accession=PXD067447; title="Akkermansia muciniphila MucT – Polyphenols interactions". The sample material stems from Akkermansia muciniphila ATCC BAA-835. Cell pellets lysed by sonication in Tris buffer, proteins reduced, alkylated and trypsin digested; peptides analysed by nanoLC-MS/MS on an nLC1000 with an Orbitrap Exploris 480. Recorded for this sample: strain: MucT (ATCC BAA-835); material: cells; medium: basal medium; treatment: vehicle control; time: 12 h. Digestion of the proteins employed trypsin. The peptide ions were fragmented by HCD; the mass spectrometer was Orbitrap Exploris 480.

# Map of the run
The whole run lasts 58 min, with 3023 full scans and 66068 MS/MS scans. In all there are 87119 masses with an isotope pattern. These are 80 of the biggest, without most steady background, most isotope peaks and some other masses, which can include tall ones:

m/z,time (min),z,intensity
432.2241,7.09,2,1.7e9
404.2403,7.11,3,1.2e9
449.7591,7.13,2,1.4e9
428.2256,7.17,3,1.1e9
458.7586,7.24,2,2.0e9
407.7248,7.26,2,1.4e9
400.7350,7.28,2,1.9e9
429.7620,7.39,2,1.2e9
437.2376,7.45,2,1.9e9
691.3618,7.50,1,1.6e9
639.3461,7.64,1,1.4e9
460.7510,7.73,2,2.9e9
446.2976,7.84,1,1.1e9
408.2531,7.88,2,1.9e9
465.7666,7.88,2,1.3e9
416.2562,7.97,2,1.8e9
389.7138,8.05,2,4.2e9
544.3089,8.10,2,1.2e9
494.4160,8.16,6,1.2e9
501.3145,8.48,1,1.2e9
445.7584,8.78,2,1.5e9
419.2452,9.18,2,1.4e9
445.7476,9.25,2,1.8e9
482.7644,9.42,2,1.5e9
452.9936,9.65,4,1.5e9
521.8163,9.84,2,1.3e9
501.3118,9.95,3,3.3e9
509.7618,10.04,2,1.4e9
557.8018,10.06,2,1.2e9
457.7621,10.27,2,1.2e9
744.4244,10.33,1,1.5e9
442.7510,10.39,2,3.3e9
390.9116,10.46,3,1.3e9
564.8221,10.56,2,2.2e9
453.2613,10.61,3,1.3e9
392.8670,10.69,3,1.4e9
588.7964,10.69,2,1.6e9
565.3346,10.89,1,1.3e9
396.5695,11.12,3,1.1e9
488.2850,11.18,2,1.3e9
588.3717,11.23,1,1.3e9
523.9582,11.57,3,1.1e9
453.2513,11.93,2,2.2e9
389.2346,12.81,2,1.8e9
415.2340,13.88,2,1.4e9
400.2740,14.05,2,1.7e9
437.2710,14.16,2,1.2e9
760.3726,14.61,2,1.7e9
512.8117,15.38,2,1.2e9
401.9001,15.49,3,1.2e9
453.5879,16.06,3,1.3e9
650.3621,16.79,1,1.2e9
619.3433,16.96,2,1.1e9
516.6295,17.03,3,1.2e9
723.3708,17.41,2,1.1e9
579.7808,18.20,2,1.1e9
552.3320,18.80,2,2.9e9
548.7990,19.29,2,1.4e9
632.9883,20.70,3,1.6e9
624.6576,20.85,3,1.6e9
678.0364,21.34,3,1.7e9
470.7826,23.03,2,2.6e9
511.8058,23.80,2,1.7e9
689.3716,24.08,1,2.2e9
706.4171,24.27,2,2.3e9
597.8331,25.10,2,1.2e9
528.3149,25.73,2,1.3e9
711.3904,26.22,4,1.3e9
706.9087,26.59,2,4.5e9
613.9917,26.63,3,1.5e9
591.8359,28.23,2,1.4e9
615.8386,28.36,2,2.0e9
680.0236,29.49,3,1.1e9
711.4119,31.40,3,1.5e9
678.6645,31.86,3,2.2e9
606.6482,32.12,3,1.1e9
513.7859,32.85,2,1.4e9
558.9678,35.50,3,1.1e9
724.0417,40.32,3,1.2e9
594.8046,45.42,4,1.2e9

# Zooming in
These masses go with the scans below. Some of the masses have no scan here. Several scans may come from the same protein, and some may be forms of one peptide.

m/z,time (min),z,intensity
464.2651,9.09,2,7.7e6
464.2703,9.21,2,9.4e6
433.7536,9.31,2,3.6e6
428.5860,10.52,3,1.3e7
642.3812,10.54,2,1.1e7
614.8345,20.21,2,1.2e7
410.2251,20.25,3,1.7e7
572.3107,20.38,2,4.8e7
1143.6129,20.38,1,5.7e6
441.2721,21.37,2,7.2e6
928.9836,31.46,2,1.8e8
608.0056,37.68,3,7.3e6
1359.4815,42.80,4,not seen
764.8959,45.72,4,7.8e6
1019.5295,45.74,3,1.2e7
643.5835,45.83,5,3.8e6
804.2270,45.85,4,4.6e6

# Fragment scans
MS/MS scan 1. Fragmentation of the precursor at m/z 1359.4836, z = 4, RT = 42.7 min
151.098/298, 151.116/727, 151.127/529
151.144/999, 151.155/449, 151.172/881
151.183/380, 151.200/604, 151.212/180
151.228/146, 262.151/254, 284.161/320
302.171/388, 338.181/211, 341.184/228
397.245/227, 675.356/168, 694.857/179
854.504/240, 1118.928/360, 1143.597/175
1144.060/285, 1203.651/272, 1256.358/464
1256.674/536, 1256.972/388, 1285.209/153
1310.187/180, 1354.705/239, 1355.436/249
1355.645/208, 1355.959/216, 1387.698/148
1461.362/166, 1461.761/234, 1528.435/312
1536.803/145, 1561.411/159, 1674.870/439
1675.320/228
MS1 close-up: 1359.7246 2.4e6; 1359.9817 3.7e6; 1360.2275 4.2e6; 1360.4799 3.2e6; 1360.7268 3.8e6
Best match: no confident match

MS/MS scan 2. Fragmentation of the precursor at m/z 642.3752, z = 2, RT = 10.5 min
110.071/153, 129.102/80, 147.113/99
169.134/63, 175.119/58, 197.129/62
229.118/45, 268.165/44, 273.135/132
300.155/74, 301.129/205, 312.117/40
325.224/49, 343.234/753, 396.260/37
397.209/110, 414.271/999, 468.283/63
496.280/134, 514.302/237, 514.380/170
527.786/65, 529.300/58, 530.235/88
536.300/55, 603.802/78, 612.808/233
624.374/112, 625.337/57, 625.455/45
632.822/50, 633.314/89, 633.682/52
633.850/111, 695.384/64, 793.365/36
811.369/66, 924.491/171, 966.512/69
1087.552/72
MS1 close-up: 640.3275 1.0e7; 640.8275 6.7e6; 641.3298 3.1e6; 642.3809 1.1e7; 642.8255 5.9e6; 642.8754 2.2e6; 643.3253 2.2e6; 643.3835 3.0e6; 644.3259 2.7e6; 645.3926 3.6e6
Best match: LVPRLEKEGSR
Certainty: 60%
Other contenders: other - 40%
Explained peaks:
prec-NH3²⁺ 633.850
y9-NH3²⁺ 527.786
y1 175.119
y9²⁺ 536.300

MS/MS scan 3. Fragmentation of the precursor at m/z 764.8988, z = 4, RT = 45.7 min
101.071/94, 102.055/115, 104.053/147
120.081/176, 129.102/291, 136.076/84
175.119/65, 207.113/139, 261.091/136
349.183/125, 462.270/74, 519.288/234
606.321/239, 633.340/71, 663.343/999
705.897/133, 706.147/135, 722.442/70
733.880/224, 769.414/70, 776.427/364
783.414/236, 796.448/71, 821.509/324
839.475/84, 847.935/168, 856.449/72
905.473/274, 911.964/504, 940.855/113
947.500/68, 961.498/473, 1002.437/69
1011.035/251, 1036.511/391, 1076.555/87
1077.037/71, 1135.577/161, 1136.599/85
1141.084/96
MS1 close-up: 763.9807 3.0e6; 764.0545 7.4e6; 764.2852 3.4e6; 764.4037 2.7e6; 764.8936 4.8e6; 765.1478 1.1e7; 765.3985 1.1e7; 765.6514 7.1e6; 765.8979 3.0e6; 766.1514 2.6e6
Best match: MKIVHLVPSMESGGVEQVVMELGSGLSSR
Certainty: 98%
Explained peaks:
y7 663.343
b17²⁺ 911.964
b18²⁺ 961.498
y10 1036.511
y8 776.427
b7 821.509
y9 905.473
b19²⁺ 1011.035
y6 606.321
b15²⁺ 783.414
y5 519.288
b14²⁺ 733.880
b16²⁺ 847.935
y11 1135.577
imm. M 104.053
internal ME 261.091
y3 349.183
imm. E 102.055
b21²⁺ 1141.084
imm. Q 101.071
b20²⁺ 1076.555
y4 462.270
b11²⁺ 633.340
b6 722.442
y1 175.119

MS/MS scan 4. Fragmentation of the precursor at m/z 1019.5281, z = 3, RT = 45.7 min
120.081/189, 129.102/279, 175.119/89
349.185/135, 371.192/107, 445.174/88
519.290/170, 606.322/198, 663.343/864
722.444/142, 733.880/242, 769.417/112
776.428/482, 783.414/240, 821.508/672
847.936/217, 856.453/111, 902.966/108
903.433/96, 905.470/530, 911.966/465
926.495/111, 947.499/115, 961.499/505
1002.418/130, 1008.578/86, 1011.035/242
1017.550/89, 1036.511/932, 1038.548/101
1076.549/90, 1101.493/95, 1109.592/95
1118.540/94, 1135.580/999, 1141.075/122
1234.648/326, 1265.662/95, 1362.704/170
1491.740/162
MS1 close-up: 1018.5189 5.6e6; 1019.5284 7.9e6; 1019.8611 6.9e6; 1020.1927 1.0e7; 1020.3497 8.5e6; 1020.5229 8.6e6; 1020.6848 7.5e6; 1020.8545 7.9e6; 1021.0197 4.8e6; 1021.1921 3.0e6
The same neutral mass as scan 3, in a different charge state and at about the same time. Shared peaks include scan 3's y3, y5, y6, y7, y8, y9, y10 and y11.
Best match: MKIVHLVPSMESGGVEQVVMELGSGLSSR
Certainty: 98%
Explained peaks:
y11 1135.580
y10 1036.511
y7 663.343
b7 821.508
y9 905.470
b18²⁺ 961.499
y8 776.428
b17²⁺ 911.966
y12 1234.648
b14²⁺ 733.880
b19²⁺ 1011.035
b15²⁺ 783.414
b16²⁺ 847.936
y6 606.322
y13 1362.704
y5 519.290
y14 1491.740
b6 722.444
y3 349.185
b21²⁺ 1141.075
b17-H2O²⁺ 902.966
y22²⁺ 1118.540
b20²⁺ 1076.549
y1 175.119
internal PSME 445.174

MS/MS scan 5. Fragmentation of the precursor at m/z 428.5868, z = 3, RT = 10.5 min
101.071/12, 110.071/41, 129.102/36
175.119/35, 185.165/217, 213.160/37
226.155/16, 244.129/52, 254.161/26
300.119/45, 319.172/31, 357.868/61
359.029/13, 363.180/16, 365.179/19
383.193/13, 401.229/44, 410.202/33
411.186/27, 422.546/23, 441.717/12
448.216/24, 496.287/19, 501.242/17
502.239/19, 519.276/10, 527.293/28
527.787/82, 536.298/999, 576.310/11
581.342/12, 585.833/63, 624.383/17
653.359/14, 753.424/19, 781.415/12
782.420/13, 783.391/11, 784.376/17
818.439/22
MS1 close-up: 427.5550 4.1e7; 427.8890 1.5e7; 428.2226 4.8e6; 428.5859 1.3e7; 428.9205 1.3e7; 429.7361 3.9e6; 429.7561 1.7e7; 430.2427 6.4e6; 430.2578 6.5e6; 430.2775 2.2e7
Best match: LVPRLEKEGSR
Certainty: 99%
Explained peaks:
y9²⁺ 536.298
a2 185.165
y9-NH3²⁺ 527.787
y10²⁺ 585.833
y9³⁺ 357.868
b2 213.160
y1 175.119
y3 319.172
y9-H2O²⁺ 527.293
internal PR 254.161
y4 448.216
y7 818.439
internal PRLEKE 753.424
internal PRLE 496.287
internal PRLEK 624.383
y5 576.310

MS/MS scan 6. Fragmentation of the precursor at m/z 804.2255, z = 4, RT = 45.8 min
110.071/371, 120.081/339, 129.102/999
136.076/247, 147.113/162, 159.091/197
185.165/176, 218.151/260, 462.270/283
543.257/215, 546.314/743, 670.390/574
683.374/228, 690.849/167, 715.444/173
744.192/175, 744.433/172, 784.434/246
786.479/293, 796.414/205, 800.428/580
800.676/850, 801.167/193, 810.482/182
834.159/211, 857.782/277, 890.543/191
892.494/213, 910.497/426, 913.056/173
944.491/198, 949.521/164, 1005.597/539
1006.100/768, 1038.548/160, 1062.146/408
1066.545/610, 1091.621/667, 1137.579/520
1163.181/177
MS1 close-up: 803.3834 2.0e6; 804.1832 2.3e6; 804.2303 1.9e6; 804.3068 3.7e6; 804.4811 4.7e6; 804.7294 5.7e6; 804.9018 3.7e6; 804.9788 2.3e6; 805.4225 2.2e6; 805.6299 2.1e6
Best match: LKGHLDLIPVVRQLLEQGIPAHAVIVGEAK
Certainty: 90%
Explained peaks:
y1-H2O 129.102
b18²⁺ iso1 1006.100
y11²⁺ 546.314
y11 1091.621
b18²⁺ 1005.597
b19²⁺ 1062.146
imm. H 110.071
y8 786.479
y9²⁺ 462.270
y2 218.151
b8 890.543
b16²⁺ 913.056
y7 715.444
y1 147.113

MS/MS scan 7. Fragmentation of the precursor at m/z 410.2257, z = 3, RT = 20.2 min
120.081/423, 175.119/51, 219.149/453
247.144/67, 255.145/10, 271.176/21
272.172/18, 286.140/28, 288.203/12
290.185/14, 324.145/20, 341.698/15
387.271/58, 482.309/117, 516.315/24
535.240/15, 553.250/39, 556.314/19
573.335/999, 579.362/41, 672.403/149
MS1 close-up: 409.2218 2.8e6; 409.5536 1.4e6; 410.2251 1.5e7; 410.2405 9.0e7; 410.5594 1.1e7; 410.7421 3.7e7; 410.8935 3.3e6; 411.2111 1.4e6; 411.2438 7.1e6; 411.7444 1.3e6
Best match: WHTQPPPLPR
Certainty: 90%
Explained peaks:
y4 482.309
y1 175.119
y5 579.362
b4 553.250
b2 324.145
y2 272.172
b4-H2O 535.240
y5²⁺ 290.185
y2-NH3 255.145
Likely interfering peptide: FVGEVIR, charge 2, m/z 410.24; its peaks: b2 247.144, y2 288.203, y3 387.271, y4 516.315, y5 573.335, y6 672.403

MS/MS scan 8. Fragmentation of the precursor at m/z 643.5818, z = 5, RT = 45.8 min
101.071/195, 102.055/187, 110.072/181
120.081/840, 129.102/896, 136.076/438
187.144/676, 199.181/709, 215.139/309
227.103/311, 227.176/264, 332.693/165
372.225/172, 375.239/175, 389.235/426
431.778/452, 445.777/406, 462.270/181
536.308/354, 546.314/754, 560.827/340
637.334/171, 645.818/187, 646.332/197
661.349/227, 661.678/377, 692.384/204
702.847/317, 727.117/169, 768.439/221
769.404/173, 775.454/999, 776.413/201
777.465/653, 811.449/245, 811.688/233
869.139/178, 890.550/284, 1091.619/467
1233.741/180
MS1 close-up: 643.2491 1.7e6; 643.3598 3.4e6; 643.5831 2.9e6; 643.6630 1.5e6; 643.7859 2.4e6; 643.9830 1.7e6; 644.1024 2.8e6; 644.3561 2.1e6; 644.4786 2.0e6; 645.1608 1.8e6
The same neutral mass as scan 6, at another charge and at about the same time. The peaks in common include scan 6's b8, y9²⁺, y11 and y11²⁺.
Best match: LKGHLDLIPVVRQLLEQGIPAHAVIVGEAK
Certainty: 60%
Other contenders: other - 40%
Explained peaks:
y22³⁺ 775.454
y1-H2O 129.102
y11²⁺ 546.314
b7 777.465
y11 1091.619
b7²⁺ 389.235
b8²⁺ 445.777
b8 890.550
imm. Q 101.071
imm. E 102.055
y9²⁺ 462.270
imm. H 110.072
b6²⁺ 332.693

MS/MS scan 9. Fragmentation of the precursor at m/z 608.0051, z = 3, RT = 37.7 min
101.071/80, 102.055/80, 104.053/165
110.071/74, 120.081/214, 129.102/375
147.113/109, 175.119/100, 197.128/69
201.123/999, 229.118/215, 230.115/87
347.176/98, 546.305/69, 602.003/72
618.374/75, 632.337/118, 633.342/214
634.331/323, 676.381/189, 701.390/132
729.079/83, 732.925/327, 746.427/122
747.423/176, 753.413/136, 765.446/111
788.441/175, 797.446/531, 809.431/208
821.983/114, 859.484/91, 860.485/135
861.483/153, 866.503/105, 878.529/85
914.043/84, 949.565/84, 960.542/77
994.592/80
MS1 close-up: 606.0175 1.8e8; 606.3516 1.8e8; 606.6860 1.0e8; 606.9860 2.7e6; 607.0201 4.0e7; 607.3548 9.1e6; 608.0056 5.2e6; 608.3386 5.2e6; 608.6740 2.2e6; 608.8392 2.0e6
Best match: DLETQIQKLTDKYVK
Certainty: 99%
Explained peaks:
a2 201.123
y13²⁺ 797.446
y1-H2O 129.102
y12²⁺ 732.925
b11-H2O²⁺ 634.331
b2 229.118
y13-H2O²⁺ 788.441
y6 753.413
y1 147.113
y7 866.503
internal TQ 230.115
imm. E 102.055
imm. Q 101.071
y8 994.592
y10²⁺ 618.374
prec-H2O³⁺ 602.003

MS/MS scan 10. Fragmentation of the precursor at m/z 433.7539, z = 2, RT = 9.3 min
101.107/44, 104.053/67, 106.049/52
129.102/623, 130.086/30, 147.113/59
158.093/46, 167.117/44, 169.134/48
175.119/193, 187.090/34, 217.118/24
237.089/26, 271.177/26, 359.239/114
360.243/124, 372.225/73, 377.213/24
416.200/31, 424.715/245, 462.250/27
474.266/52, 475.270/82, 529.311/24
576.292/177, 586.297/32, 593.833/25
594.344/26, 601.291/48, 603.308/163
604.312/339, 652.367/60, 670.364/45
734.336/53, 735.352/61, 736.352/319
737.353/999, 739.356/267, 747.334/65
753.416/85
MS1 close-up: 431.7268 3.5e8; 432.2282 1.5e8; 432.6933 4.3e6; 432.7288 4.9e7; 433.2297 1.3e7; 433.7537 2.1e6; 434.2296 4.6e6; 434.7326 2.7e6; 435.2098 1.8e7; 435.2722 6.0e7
Best match: LTDKYVK
Certainty: 75%
Other contenders: LTEFKTK - 15%
More than one peptide fits the precursor and some of the fragments.
Explained peaks (best match):
y1-H2O 129.102
b5-H2O 603.308
y6 753.416
y5 652.367
y1 147.113
imm. K 101.107
y1-NH3 130.086
y6²⁺ 377.213

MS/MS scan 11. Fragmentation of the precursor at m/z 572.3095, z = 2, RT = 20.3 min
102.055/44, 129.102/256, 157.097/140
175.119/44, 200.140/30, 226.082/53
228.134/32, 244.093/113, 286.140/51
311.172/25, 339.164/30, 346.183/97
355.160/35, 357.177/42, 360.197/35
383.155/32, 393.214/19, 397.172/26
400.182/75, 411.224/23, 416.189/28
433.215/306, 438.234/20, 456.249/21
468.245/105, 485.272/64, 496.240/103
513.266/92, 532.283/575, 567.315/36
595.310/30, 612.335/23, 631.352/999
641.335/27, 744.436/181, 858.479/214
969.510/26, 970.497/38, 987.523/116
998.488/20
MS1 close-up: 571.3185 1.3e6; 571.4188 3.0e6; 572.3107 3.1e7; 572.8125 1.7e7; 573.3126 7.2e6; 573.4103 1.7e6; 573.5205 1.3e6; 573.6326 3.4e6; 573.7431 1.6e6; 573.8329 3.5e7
Best match: GVENIVVSGGGR
Certainty: 99%
Explained peaks:
y7 631.352
y6 532.283
y5 433.215
a2 129.102
y9 858.479
y8 744.436
b2 157.097
y10 987.523
internal EN 244.093
b5-NH3 496.240
y4 346.183
b5 513.266
b4 400.182
a5 485.272
internal EN-H2O 226.082
b3 286.140
imm. E 102.055
y1 175.119
internal ENI 357.177
y10-NH3 970.497
b4-NH3 383.155
internal NI 228.134
internal NI-CO 200.140
internal ENI-H2O 339.164
b6-NH3 595.310
y5-NH3 416.189
b6 612.335

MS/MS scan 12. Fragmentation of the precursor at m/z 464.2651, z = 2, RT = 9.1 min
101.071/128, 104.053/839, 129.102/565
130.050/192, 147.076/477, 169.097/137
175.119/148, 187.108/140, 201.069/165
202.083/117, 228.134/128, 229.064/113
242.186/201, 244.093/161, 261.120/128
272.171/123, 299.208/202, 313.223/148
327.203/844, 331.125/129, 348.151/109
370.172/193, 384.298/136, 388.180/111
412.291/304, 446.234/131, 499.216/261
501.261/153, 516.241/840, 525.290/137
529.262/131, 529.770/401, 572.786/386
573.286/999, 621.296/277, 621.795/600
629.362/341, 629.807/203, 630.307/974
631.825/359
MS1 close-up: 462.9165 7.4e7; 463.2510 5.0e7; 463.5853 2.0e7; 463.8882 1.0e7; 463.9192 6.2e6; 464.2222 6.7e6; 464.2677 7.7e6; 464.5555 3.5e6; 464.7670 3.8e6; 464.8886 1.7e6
Best match: LKAVPASNQ
Certainty: 90%
Explained peaks:
y5 516.241
y1 147.076
b4 412.291
y5-NH3 499.216
internal KAV 299.208
b2 242.186
internal PASN 370.172
y1-NH3 130.050
y2-NH3 244.093
b3 313.223
a4 384.298
y3-NH3 331.125
y2 261.120
imm. Q 101.071
y3 348.151

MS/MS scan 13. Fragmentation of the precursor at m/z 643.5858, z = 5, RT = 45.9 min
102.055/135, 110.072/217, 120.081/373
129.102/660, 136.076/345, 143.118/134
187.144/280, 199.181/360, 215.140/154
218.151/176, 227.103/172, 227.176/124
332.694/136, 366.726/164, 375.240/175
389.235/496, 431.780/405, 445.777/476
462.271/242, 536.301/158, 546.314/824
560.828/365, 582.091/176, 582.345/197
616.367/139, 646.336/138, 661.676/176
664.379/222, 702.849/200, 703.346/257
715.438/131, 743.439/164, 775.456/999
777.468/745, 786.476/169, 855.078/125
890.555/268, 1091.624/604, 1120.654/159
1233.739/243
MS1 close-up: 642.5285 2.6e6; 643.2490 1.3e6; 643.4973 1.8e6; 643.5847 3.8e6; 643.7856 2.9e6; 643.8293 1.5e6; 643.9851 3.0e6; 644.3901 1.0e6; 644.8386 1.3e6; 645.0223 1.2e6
The same neutral mass as scan 6, in a different charge state and at about the same time. Recurring here: scan 6's b8, y2, y7, y8, y9²⁺, y11 and y11²⁺.
Best match: LKGHLDLIPVVRQLLEQGIPAHAVIVGEAK
Certainty: 90%
Explained peaks:
y22³⁺ 775.456
y11²⁺ 546.314
b7 777.468
y1-H2O 129.102
y11 1091.624
b7²⁺ 389.235
b8²⁺ 445.777
internal LI-CO 199.181
b8 890.555
y9²⁺ 462.271
b6 664.379
imm. H 110.072
y17³⁺ 582.345
y2 218.151
y8 786.476
y6 616.367
b6²⁺ 332.694
imm. E 102.055
y7 715.438
internal LI 227.176

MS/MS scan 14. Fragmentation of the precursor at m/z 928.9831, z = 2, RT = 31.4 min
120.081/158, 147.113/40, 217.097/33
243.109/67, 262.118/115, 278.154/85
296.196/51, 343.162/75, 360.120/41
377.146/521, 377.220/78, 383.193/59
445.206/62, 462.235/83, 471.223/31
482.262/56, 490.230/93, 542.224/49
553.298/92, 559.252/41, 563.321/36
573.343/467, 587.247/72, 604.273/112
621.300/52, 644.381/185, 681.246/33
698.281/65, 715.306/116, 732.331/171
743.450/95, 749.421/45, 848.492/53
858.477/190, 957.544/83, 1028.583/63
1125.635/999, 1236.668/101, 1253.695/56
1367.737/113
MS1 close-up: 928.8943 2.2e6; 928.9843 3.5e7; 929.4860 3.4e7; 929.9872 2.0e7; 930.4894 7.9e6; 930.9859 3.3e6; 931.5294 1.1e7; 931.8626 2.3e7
Best match: FNDLNQPAVDVAPVVMK
Certainty: 99%
Explained peaks:
y11 1125.635
b3 377.146
y5 573.343
y8 858.477
y6 644.381
b6 732.331
imm. F 120.081
b6-NH3 715.306
b2 262.118
y13 1367.737
b5 604.273
y12-NH3 1236.668
y7 743.450
b4 490.230
internal PAVDVA 553.298
y2 278.154
a4 462.235
y9 957.544
y3 377.220
internal NDL 343.162
b5-NH3 587.247
internal NQ 243.109
y10 1028.583
internal PAVD 383.193
y12 1253.695
internal PAVDV 482.262
internal PVV 296.196
b3-NH3 360.120
y1 147.113
y11²⁺ 563.321
internal DLNQ 471.223

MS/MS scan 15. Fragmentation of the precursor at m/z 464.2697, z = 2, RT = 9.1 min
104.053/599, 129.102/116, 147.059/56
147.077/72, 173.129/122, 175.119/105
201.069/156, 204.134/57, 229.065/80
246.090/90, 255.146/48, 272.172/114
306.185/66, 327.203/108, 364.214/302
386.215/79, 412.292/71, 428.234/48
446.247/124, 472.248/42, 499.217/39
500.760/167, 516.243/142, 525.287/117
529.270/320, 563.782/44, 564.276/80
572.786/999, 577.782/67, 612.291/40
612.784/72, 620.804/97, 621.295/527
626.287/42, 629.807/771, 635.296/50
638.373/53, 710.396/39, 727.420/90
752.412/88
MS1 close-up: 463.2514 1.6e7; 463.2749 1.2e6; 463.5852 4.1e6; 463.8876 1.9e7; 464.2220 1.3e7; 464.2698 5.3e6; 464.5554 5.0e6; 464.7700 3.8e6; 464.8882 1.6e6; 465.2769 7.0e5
Same precursor as scan 12 and at about the same time. Shared peaks include scan 12's b4, y1 and y5.
Best match: LKAVPASNQ
Certainty: 90%
Explained peaks:
y5 516.243
y1 147.077
b4 412.292
y5-NH3 499.217

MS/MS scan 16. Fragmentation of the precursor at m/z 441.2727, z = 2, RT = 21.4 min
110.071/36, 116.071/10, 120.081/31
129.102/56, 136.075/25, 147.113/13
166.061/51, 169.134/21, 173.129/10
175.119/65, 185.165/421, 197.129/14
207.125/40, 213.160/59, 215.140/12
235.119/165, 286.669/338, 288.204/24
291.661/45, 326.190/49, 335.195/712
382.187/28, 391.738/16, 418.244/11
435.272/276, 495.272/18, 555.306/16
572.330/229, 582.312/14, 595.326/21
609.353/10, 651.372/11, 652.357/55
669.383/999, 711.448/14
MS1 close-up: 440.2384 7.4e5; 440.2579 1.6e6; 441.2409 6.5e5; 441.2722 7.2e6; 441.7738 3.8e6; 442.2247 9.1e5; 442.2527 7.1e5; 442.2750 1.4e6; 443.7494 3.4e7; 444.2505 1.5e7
Best match: VIPHFIR
Certainty: 99%
Explained peaks:
y5 669.383
y5²⁺ 335.195
a2 185.165
y4²⁺ 286.669
y3 435.272
y4 572.330
internal PH 235.119
y1 175.119
b2 213.160
y5-NH3 652.357
internal PH-CO 207.125
imm. H 110.071
imm. F 120.081
internal PHF 382.187
y2 288.204
internal IPHF 495.272
y4-NH3 555.306
y6²⁺ 391.738
y3-NH3 418.244

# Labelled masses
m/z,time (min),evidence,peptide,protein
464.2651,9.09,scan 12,LKAVPASNQ,"Efflux transporter, RND family, MFP subunit (B2UMB3)"
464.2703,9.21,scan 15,LKAVPASNQ,"Efflux transporter, RND family, MFP subunit (B2UMB3)"
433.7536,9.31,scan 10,LTDKYVK (uncertain),"frr, if the peptide is right"
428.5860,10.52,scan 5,LVPRLEKEGSR,Glycosyl transferase group 1 (B2UNG8)
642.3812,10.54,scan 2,LVPRLEKEGSR (uncertain),"Glycosyl transferase group 1 (B2UNG8), if the peptide is right"
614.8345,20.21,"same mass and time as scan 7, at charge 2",WHTQPPPLPR,Glycosyl transferase group 1 (B2UNG8)
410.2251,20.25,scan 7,WHTQPPPLPR,Glycosyl transferase group 1 (B2UNG8)
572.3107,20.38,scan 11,GVENIVVSGGGR,Glycosyl transferase group 1 (B2UNG8)
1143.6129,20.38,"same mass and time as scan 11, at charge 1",GVENIVVSGGGR,Glycosyl transferase group 1 (B2UNG8)
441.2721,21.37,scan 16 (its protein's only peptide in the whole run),VIPHFIR,Glycosyl transferase group 1 (B2UR18) (rests on one peptide)
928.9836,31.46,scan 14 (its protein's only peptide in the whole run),FNDLNQPAVDVAPVVMK,Uncharacterized protein (B2UQ52) (rests on one peptide)
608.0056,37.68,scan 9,DLETQIQKLTDKYVK,frr
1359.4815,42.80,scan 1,unknown,-
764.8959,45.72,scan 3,MKIVHLVPSMESGGVEQVVMELGSGLSSR,Glycosyl transferase group 1 (B2UNG8)
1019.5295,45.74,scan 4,MKIVHLVPSMESGGVEQVVMELGSGLSSR,Glycosyl transferase group 1 (B2UNG8)
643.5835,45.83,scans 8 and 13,LKGHLDLIPVVRQLLEQGIPAHAVIVGEAK,Glycosyl transferase group 1 (B2UNG8)
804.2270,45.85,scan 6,LKGHLDLIPVVRQLLEQGIPAHAVIVGEAK,Glycosyl transferase group 1 (B2UNG8)

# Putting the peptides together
- Scans 3, 4, 5, 6, 7, 11 and 13: 5 peptides of Glycosyl transferase group 1 (Amuc_0442, B2UNG8). These scans cover residues 1-52, 204-233 and 335-344 of its 370 residues. Scans 2 and 8 may belong here too.